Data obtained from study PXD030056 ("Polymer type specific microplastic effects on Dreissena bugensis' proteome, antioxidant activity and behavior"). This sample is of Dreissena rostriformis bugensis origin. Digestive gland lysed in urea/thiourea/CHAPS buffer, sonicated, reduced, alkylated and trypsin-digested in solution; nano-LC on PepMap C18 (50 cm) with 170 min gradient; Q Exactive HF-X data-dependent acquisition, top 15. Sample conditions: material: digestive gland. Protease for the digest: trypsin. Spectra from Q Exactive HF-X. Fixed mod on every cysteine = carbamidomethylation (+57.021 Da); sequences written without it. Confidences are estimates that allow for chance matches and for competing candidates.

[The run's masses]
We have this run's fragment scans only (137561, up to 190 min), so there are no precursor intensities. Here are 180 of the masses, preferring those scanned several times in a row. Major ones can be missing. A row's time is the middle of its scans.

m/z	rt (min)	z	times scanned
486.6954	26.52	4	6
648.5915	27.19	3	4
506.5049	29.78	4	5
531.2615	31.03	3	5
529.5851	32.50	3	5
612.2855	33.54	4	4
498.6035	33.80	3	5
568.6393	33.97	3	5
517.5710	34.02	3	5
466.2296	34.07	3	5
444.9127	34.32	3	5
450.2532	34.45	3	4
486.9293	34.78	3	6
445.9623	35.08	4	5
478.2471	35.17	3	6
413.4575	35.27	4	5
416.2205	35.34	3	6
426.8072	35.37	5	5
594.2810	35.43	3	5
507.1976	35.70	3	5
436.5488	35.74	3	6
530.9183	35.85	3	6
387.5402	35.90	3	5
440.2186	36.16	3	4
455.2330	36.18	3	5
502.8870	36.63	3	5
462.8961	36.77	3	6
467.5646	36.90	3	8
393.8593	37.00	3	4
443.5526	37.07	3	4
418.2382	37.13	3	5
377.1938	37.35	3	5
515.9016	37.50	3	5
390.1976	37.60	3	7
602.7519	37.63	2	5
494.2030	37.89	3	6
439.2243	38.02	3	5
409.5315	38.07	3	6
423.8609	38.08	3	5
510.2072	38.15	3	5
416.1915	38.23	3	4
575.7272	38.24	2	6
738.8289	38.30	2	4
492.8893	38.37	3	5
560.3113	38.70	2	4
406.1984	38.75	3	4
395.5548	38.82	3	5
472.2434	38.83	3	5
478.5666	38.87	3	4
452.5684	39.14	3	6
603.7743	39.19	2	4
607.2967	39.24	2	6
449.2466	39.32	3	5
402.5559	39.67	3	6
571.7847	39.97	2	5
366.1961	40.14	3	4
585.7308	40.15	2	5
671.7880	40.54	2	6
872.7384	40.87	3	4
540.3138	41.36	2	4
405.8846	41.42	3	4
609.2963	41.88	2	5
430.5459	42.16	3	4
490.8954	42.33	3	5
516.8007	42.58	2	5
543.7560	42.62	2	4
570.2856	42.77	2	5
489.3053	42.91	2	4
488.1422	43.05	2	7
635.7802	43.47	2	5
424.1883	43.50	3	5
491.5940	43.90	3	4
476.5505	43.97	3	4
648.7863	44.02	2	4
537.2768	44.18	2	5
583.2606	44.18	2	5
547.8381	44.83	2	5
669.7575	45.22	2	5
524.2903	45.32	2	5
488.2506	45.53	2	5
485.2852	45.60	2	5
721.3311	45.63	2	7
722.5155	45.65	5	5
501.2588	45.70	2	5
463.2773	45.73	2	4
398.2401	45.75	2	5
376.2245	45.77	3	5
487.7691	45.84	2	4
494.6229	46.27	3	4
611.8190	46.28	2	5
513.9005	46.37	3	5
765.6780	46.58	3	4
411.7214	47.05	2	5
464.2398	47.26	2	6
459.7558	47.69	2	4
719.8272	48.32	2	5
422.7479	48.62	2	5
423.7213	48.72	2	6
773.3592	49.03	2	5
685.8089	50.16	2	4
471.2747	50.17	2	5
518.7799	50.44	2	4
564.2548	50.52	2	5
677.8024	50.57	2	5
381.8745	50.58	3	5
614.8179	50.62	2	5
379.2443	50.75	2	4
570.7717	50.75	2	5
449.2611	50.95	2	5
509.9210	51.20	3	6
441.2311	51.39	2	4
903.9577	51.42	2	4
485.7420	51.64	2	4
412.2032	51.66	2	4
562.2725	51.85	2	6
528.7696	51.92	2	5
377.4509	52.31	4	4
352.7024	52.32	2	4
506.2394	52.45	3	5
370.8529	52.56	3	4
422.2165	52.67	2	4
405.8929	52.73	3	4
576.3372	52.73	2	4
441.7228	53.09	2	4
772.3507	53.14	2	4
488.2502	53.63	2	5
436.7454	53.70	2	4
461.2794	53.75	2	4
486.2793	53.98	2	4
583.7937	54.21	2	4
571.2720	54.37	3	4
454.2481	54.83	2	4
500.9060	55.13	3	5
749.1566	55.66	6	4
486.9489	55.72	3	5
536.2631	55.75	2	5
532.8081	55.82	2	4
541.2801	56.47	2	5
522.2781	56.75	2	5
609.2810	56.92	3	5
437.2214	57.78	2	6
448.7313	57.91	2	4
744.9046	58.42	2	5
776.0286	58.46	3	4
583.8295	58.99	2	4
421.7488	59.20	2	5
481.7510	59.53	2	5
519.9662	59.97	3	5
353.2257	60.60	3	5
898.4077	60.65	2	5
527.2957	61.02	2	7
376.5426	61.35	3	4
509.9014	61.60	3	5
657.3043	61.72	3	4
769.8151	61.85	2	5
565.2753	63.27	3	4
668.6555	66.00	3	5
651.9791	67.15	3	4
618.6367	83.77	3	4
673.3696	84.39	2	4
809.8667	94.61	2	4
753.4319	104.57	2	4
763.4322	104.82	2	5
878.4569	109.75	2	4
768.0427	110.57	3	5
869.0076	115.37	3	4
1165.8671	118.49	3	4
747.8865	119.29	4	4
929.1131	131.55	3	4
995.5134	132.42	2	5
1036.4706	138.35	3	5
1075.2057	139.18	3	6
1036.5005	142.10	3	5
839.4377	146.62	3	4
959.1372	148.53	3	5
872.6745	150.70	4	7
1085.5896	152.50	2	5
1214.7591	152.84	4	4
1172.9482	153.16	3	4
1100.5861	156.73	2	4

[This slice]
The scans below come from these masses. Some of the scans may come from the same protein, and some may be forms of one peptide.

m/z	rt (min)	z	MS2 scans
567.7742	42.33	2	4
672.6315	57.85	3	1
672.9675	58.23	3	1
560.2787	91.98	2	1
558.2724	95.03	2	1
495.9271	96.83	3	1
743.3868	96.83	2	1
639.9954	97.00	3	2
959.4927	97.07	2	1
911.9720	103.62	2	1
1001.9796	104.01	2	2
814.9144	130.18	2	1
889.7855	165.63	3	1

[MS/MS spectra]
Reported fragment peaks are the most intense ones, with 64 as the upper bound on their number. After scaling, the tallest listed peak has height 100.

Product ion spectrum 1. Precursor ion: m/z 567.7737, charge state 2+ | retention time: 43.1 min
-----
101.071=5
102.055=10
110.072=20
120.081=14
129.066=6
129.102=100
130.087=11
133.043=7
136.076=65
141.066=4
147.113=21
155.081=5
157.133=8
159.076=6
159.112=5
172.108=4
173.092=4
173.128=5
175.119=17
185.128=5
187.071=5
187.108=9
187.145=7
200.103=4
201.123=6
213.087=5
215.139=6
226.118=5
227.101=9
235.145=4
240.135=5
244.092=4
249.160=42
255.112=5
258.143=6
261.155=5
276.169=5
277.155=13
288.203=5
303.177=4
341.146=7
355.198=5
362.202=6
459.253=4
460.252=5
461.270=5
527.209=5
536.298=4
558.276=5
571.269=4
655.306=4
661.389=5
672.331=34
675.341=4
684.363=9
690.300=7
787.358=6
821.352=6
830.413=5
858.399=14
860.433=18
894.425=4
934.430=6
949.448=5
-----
Proposed peptide: unassigned

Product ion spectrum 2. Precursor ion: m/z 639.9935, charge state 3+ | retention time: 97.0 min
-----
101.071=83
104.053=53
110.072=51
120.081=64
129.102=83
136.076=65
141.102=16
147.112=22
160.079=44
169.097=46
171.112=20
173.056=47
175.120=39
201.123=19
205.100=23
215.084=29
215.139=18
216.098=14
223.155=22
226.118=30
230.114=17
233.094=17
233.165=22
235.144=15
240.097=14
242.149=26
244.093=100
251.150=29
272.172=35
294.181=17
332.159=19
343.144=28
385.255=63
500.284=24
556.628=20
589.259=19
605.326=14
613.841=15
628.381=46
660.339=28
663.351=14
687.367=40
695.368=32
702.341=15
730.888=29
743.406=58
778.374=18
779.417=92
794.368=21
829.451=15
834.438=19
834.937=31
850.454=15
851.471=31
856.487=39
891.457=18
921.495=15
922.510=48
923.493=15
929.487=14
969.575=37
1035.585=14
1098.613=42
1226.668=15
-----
Proposed peptide: MTQPAYQELLDKDIPR [99%]
Peak assignments: 101.071 -> imm Q; 104.053 -> imm M; 136.076 -> imm Y; 141.102 -> int. PA-CO; 169.097 -> int. PA; 175.120 -> y1; 205.100 -> a2; 215.084 -> b2-H2O; 226.118 -> int. QP; 230.114 -> int. TQ; 233.094 -> b2; 272.172 -> y2; 332.159 -> int. PAY; 343.144 -> b3-H2O; 385.255 -> y3; 500.284 -> y4; 589.259 -> int. PAYQE; 605.326 -> y10-NH3++; 613.841 -> y10++; 628.381 -> y5; 695.368 -> y11++; 702.341 -> int. PAYQEL; 730.888 -> y12++; 743.406 -> y6; 779.417 -> y13++; 834.438 -> y14-H2O++; 834.937 -> y14-NH3++; 856.487 -> y7; 969.575 -> y8; 1098.613 -> y9; 1226.668 -> y10

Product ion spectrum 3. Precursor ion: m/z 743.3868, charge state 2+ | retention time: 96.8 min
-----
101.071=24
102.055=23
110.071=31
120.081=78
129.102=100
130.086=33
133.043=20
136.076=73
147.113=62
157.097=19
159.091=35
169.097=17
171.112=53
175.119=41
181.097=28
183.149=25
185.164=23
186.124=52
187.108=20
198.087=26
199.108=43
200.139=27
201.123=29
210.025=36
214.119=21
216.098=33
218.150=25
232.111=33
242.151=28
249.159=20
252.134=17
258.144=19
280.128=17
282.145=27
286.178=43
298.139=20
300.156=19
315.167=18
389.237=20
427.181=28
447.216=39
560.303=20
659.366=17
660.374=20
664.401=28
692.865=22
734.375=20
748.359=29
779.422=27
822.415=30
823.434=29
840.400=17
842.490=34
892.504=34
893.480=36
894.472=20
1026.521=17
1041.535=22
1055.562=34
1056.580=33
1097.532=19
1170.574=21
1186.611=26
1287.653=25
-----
Proposed peptide: TPTMYLDFKLEK [99%]
Peak assignments: 102.055 -> imm E; 120.081 -> imm F; 129.102 -> y1-H2O; 130.086 -> y1-NH3; 136.076 -> imm Y; 147.113 -> y1; 171.112 -> a2; 181.097 -> b2-H2O; 199.108 -> b2; 258.144 -> y2-H2O; 282.145 -> b3-H2O; 300.156 -> b3; 389.237 -> y3; 664.401 -> y5; 692.865 -> y11++; 734.375 -> prec-H2O++; 779.422 -> y6; 892.504 -> y7; 1055.562 -> y8; 1097.532 -> b9; 1186.611 -> y9; 1287.653 -> y10

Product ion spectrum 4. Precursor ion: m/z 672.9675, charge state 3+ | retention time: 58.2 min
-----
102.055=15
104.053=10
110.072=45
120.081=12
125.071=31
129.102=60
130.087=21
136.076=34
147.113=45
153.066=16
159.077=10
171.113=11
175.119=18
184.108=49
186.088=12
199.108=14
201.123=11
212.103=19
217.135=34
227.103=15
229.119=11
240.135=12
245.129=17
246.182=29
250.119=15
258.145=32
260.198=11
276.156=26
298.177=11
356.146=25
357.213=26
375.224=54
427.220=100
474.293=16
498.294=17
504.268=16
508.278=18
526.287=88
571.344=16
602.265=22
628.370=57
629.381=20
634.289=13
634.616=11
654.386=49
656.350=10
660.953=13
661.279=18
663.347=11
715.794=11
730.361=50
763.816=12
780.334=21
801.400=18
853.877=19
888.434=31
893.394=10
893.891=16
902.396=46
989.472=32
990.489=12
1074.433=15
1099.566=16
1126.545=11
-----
Proposed peptide: NPPFCDGTHTSAPEEVEK as its M+2 isotope [99%]
Peak assignments: 102.055 -> imm E; 110.072 -> imm H; 120.081 -> imm F; 129.102 -> y1-H2O; 130.087 -> y1-NH3; 147.113 -> y1; 184.108 -> a2; 212.103 -> b2; 258.145 -> y2-H2O; 276.156 -> y2; 356.146 -> int. PEE; 357.213 -> y3-H2O; 375.224 -> y3; 504.268 -> y4; 634.289 -> y12-NH3++; 730.361 -> y6; 780.334 -> y14++; 801.400 -> y7; 853.877 -> y15++; 888.434 -> y8; 893.394 -> y16-H2O++; 893.891 -> y16-NH3++; 902.396 -> y16++; 989.472 -> y9; 1126.545 -> y10

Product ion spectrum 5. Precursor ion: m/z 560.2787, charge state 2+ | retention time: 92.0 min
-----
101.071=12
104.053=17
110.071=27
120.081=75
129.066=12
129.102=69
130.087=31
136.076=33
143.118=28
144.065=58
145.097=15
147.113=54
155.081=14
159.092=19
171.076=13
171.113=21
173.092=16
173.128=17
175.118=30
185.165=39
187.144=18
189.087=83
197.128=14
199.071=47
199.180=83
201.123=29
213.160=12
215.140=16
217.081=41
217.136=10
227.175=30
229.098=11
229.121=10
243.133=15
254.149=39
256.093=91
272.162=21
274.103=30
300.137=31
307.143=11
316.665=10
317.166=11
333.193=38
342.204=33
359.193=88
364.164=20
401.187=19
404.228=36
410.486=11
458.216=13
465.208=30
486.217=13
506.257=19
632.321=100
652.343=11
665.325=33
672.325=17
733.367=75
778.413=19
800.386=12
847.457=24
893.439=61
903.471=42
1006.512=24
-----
Proposed peptide: DTGITPMAWK [99%]
Peak assignments: 104.053 -> imm M; 129.102 -> y1-H2O; 130.087 -> y1-NH3; 147.113 -> y1; 159.092 -> imm W; 189.087 -> a2; 199.071 -> b2-H2O; 217.081 -> b2; 254.149 -> int. TGI-H2O; 256.093 -> b3-H2O; 272.162 -> int. TGI; 274.103 -> b3; 300.137 -> int. PMA; 316.665 -> y5++; 333.193 -> y2; 401.187 -> int. TPMA; 404.228 -> y3; 486.217 -> int. PMAW; 632.321 -> y5; 733.367 -> y6; 903.471 -> y8

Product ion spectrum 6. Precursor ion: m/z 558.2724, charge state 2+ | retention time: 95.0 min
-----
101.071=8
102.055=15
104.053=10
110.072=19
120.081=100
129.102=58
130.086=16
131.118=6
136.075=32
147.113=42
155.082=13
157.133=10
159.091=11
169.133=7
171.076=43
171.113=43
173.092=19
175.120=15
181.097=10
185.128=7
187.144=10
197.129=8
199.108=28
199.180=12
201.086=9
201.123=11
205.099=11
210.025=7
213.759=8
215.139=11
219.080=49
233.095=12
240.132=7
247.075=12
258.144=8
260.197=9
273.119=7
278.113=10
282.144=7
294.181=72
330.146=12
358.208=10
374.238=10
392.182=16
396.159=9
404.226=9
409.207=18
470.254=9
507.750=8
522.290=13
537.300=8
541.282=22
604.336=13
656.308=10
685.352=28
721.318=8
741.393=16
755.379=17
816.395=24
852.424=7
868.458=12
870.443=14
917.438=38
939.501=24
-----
Relative to scan 3, this peptide measures about 370.23 Da lighter. Shared peaks include scan 3's b2 and y1. Shifted by that mass, divided by the ion's charge: that scan's y9 to 816.395 (y6 here), y10 to 917.438 (y7 here), y11++ to 507.750 (y8++ here).
Proposed peptide: TPTMYLDFK [99%]
Peak assignments: 104.053 -> imm M; 120.081 -> imm F; 129.102 -> y1-H2O; 130.086 -> y1-NH3; 136.075 -> imm Y; 147.113 -> y1; 171.113 -> a2; 181.097 -> b2-H2O; 199.108 -> b2; 205.099 -> int. TM-CO; 233.095 -> int. TM; 282.144 -> b3-H2O; 294.181 -> y2; 330.146 -> int. PTM; 392.182 -> y3-NH3; 396.159 -> int. TMY; 409.207 -> y3; 507.750 -> y8++; 522.290 -> y4; 685.352 -> y5; 721.318 -> int. PTMYLD; 816.395 -> y6; 917.438 -> y7

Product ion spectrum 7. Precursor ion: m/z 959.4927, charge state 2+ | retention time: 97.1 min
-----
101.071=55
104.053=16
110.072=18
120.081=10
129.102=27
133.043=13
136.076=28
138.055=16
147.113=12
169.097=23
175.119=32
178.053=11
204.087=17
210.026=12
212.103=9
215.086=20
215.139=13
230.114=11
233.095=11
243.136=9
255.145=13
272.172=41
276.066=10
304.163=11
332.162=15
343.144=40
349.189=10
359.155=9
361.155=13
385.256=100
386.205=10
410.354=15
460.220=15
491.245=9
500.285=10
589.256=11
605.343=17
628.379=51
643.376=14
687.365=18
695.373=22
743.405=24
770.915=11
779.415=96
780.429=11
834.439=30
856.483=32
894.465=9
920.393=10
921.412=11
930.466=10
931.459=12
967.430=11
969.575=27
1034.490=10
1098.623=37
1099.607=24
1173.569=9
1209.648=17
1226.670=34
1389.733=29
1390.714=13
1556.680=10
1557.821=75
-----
The same neutral mass as scan 2, in a different charge state and at about the same time. Recurring here: that scan's y5, y6, y7, y8, y9, y10, y11++ and y13++.
Proposed peptide: MTQPAYQELLDKDIPR [99%]
Peak assignments: 101.071 -> imm Q; 104.053 -> imm M; 136.076 -> imm Y; 169.097 -> int. PA; 175.119 -> y1; 212.103 -> int. TQ-H2O; 215.086 -> b2-H2O; 215.139 -> int. EL-CO; 230.114 -> int. TQ; 233.095 -> b2; 243.136 -> int. EL; 255.145 -> y2-NH3; 272.172 -> y2; 332.162 -> int. PAY; 343.144 -> b3-H2O; 359.155 -> int. DKD; 361.155 -> b3; 385.256 -> y3; 460.220 -> int. QPAY; 500.285 -> y4; 628.379 -> y5; 695.373 -> y11++; 743.405 -> y6; 770.915 -> y13-NH3++; 779.415 -> y13++; 834.439 -> y14-H2O++; 856.483 -> y7; 969.575 -> y8; 1098.623 -> y9; 1209.648 -> y10-NH3; 1226.670 -> y10; 1389.733 -> y11; 1557.821 -> y13

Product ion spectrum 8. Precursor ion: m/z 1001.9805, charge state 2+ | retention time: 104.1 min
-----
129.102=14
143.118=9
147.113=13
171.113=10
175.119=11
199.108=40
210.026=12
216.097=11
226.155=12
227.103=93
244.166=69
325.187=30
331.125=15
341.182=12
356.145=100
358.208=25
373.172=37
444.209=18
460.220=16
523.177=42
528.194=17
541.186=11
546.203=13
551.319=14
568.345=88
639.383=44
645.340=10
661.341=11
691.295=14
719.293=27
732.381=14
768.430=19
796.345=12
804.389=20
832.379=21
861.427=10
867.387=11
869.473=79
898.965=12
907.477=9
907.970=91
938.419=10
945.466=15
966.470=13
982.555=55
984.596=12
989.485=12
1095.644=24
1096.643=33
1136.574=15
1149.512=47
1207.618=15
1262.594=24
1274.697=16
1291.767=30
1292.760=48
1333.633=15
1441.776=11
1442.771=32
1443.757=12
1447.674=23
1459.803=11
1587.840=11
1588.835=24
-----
Proposed peptide: [+42.0106]-ADSETLHAAVASYGPCAIK [90%]
Peak assignments: 129.102 -> y1-H2O; 147.113 -> y1; 528.194 -> b5-H2O; 546.203 -> b5; 645.340 -> y6; 796.345 -> b7; 867.387 -> b8; 938.419 -> b9; 945.466 -> y18++; 966.470 -> y9; 1136.574 -> y11; 1207.618 -> y12
Probably mixed in: ISGADINAICQEAGMQAVR [z=2] - 175.119 -> y1; 444.209 -> b5; 661.341 -> y6; 732.381 -> y7; 861.427 -> y8; 989.485 -> y9; 1149.512 -> y10; 1262.594 -> y11; 1333.633 -> y12; 1447.674 -> y13

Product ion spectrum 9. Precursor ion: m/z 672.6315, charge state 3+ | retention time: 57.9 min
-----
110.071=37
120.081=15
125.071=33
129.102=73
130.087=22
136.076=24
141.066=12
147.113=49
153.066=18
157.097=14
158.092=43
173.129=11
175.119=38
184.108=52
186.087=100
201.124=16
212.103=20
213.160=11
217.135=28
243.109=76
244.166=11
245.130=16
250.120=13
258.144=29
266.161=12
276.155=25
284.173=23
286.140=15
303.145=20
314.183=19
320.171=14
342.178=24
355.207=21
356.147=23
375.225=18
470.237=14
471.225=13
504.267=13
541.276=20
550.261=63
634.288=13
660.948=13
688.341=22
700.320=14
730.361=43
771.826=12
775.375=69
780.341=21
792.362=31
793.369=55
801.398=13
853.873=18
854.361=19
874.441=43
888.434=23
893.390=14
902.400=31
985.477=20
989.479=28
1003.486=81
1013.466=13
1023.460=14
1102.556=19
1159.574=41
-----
Proposed peptide: NPPFCDGTHTSAPEEVEK as its M+1 isotope [99%]
Peak assignments: 110.071 -> imm H; 120.081 -> imm F; 129.102 -> y1-H2O; 130.087 -> y1-NH3; 147.113 -> y1; 184.108 -> a2; 212.103 -> b2; 258.144 -> y2-H2O; 276.155 -> y2; 342.178 -> int. PPF; 356.147 -> int. PEE; 375.225 -> y3; 504.267 -> y4; 634.288 -> y12-NH3++; 700.320 -> y13++; 730.361 -> y6; 771.826 -> y14-NH3++; 780.341 -> y14++; 801.398 -> y7; 853.873 -> y15++; 888.434 -> y8; 893.390 -> y16-H2O++; 902.400 -> y16++; 989.479 -> y9

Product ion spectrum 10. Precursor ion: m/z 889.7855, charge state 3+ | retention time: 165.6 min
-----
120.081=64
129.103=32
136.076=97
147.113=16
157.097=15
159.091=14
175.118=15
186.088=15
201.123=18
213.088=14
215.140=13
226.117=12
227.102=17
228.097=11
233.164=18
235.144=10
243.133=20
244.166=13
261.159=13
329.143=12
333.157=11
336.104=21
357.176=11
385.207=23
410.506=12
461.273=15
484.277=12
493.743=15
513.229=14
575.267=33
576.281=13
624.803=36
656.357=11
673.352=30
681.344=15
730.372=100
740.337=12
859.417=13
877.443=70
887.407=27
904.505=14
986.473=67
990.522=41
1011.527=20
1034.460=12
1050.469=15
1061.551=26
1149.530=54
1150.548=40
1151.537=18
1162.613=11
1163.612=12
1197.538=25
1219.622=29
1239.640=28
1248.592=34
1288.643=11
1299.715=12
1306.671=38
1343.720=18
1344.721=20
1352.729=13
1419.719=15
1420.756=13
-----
Proposed peptide: VPEGWNGFVYVLSGTALFGPDDKAK [95%]
Peak assignments: 120.081 -> imm F; 129.103 -> y1-H2O; 136.076 -> imm Y; 147.113 -> y1; 159.091 -> imm W; 201.123 -> y2-NH3; 213.088 -> int. PD; 227.102 -> int. PE; 233.164 -> int. LF-CO; 261.159 -> int. LF; 357.176 -> y7-NH3++; 461.273 -> y4; 673.352 -> y6; 730.372 -> y7; 740.337 -> b7; 877.443 -> y8; 887.407 -> b8; 986.473 -> b9; 990.522 -> y9; 1061.551 -> y10; 1149.530 -> b10; 1162.613 -> y11; 1163.612 -> y11 isotope; 1219.622 -> y12; 1248.592 -> b11; 1288.643 -> y13-H2O; 1306.671 -> y13

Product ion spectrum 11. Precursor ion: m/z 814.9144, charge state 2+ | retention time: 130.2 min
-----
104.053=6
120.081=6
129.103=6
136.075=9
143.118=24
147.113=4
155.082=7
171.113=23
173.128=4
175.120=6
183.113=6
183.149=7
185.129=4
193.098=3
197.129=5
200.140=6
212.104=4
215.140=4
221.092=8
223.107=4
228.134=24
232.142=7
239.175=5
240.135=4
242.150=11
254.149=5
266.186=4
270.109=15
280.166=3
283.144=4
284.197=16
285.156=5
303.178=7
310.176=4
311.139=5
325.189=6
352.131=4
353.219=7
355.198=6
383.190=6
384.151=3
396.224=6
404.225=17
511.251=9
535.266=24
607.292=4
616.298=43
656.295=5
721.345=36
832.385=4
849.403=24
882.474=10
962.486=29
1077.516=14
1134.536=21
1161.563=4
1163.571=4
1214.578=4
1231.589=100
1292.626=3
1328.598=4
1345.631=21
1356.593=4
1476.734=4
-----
Proposed peptide: GIINPGDLQWMTAGR [99%]
Peak assignments: 104.053 -> imm M; 143.118 -> a2; 155.082 -> int. PG; 171.113 -> b2; 175.120 -> y1; 200.140 -> int. IN-CO; 212.104 -> int. NP; 228.134 -> int. IN; 232.142 -> y2; 242.150 -> int. LQ; 266.186 -> b3-H2O; 270.109 -> int. PGD; 284.197 -> b3; 303.178 -> y3; 325.189 -> int. INP; 383.190 -> int. PGDL; 384.151 -> int. NPGD; 404.225 -> y4; 511.251 -> int. PGDLQ; 535.266 -> y5; 607.292 -> y11-H2O++; 616.298 -> y11++; 721.345 -> y6; 832.385 -> y7-NH3; 849.403 -> y7; 962.486 -> y8; 1077.516 -> y9; 1134.536 -> y10; 1231.589 -> y11; 1328.598 -> y12-NH3; 1345.631 -> y12

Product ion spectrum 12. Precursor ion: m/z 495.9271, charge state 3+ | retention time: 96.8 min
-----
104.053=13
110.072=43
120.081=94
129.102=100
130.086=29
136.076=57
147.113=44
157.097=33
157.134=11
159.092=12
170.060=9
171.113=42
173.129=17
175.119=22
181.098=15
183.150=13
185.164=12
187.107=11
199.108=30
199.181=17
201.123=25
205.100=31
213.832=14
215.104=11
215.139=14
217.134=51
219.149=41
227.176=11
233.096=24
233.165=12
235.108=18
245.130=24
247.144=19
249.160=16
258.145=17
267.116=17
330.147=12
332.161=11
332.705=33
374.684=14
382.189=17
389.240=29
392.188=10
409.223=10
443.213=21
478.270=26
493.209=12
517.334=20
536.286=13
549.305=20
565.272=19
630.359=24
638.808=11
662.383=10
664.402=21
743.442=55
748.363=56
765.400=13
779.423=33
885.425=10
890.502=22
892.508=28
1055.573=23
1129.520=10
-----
The same neutral mass as scan 3, at another charge and at about the same time. Shared peaks include that scan's b2, y1, y3, y5, y6, y7 and y8.
Proposed peptide: TPTMYLDFKLEK [99%]
Peak assignments: 104.053 -> imm M; 120.081 -> imm F; 129.102 -> y1-H2O; 130.086 -> y1-NH3; 136.076 -> imm Y; 147.113 -> y1; 171.113 -> a2; 181.098 -> b2-H2O; 199.108 -> b2; 258.145 -> y2-H2O; 330.147 -> int. PTM; 332.705 -> y5++; 389.240 -> y3; 493.209 -> int. PTMY; 517.334 -> y4; 664.402 -> y5; 779.423 -> y6; 892.508 -> y7; 1055.573 -> y8

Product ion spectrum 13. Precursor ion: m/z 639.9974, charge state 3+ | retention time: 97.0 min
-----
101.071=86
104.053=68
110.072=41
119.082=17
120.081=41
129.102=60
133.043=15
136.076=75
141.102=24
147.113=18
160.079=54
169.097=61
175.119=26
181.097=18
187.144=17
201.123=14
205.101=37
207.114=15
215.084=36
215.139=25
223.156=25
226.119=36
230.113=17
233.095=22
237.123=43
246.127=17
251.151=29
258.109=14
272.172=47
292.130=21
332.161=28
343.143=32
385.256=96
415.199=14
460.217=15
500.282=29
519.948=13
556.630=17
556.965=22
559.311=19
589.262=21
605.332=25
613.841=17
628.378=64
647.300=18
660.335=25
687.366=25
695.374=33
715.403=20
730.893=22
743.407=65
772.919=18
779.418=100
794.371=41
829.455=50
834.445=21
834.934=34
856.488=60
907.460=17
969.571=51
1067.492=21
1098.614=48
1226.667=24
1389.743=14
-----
The same neutral mass as scan 7, in a different charge state and at about the same time. Recurring here: that scan's y6, y7, y8, y9, y10, y11, y11++ and y13++.
Proposed peptide: MTQPAYQELLDKDIPR [99%]
Peak assignments: 101.071 -> imm Q; 104.053 -> imm M; 136.076 -> imm Y; 141.102 -> int. PA-CO; 169.097 -> int. PA; 175.119 -> y1; 205.101 -> a2; 215.084 -> b2-H2O; 226.119 -> int. QP; 230.113 -> int. TQ; 233.095 -> b2; 258.109 -> int. QE; 272.172 -> y2; 292.130 -> int. YQ; 332.161 -> int. PAY; 343.143 -> b3-H2O; 385.256 -> y3; 460.217 -> int. QPAY; 500.282 -> y4; 519.948 -> y13+++; 589.262 -> int. PAYQE; 605.332 -> y10-NH3++; 613.841 -> y10++; 628.378 -> y5; 695.374 -> y11++; 730.893 -> y12++; 743.407 -> y6; 779.418 -> y13++; 834.445 -> y14-H2O++; 834.934 -> y14-NH3++; 856.488 -> y7; 969.571 -> y8; 1098.614 -> y9; 1226.667 -> y10; 1389.743 -> y11

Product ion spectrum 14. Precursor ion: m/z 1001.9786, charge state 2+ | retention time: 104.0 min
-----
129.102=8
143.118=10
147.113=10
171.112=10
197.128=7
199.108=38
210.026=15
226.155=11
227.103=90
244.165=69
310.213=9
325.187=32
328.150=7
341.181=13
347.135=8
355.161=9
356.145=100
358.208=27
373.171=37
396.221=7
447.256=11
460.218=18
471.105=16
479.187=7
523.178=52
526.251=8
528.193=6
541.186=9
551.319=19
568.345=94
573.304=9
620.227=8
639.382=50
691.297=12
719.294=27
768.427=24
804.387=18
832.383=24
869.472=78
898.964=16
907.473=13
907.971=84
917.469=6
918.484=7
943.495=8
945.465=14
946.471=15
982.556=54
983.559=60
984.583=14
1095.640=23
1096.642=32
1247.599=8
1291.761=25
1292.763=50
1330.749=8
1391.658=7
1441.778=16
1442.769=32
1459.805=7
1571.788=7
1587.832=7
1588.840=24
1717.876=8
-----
Proposed peptide: ADSETLHAAVASYGPCAIK[+42.0106] [50%] or [+42.0106]-ADSETLHAAVASYGPCAIK [5%]
Peak assignments (best match): 143.118 -> imm K(ac); 171.112 -> y1-H2O

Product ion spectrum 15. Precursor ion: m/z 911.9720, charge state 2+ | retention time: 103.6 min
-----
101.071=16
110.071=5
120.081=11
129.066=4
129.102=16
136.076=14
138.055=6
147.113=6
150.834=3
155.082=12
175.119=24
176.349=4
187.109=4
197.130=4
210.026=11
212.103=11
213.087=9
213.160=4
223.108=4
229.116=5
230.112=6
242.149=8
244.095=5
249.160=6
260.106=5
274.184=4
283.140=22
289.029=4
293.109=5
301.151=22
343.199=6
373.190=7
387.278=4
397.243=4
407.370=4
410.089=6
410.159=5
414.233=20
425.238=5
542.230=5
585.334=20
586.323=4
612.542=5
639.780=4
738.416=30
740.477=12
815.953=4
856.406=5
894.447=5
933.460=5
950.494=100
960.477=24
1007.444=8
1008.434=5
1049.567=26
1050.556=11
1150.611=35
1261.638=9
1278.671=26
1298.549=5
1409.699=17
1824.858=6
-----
Proposed peptide: ATQLMQTVPDSTYLVR [99%]
Peak assignments: 101.071 -> imm Q; 136.076 -> imm Y; 155.082 -> b2-H2O; 175.119 -> y1; 197.130 -> int. VP; 212.103 -> int. TQ-H2O; 213.087 -> int. PD; 213.160 -> int. LV; 230.112 -> int. TQ; 242.149 -> int. QL; 260.106 -> int. MQ; 274.184 -> y2; 283.140 -> b3-H2O; 301.151 -> b3; 343.199 -> int. TQL; 373.190 -> int. QLM; 387.278 -> y3; 414.233 -> b4; 738.416 -> y6; 933.460 -> y8-NH3; 950.494 -> y8; 1049.567 -> y9; 1150.611 -> y10; 1261.638 -> y11-NH3; 1278.671 -> y11; 1409.699 -> y12

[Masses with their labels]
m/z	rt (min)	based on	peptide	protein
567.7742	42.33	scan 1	unknown	-
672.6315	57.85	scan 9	NPPFCDGTHTSAPEEVEK as its M+1 isotope	Iron-binding zinc finger CDGSH type domain-containing protein (A0A9D4CZR9)
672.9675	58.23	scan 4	NPPFCDGTHTSAPEEVEK as its M+2 isotope	Iron-binding zinc finger CDGSH type domain-containing protein (A0A9D4CZR9)
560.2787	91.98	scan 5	DTGITPMAWK	Iron-binding zinc finger CDGSH type domain-containing protein (A0A9D4CZR9)
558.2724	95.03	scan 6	TPTMYLDFK	Pirin (A0A9D4QK49)
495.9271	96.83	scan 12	TPTMYLDFKLEK	Pirin (A0A9D4QK49)
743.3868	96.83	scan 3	TPTMYLDFKLEK	Pirin (A0A9D4QK49)
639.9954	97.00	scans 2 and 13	MTQPAYQELLDKDIPR	Pirin (A0A9D4QK49)
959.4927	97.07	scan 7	MTQPAYQELLDKDIPR	Pirin (A0A9D4QK49)
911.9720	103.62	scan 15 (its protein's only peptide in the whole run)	ATQLMQTVPDSTYLVR	SH2 domain-containing protein (A0A9D4F754) (rests on one peptide)
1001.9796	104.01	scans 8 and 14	[+42.0106]-ADSETLHAAVASYGPCAIK	Iron-binding zinc finger CDGSH type domain-containing protein (A0A9D4CZR9)
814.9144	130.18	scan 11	GIINPGDLQWMTAGR	Pirin (A0A9D4QK49)
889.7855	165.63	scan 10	VPEGWNGFVYVLSGTALFGPDDKAK	Pirin (A0A9D4QK49)

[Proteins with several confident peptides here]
- Scans 2, 3, 6, 7, 10, 11, 12 and 13: 5 peptides of Pirin (DPMN_106770, A0A9D4QK49, Dreissena polymorpha). These scans cover residues 56-70, 99-114, 140-151 and 159-183 of its 264 residues.
- Scans 4, 5, 8 and 9: 3 peptides of Iron-binding zinc finger CDGSH type domain-containing protein (DPMN_042795, A0A9D4CZR9, Dreissena polymorpha). These scans cover residues 2-20, 48-57 and 75-92 of its 119 residues. Scan 14 may belong here too.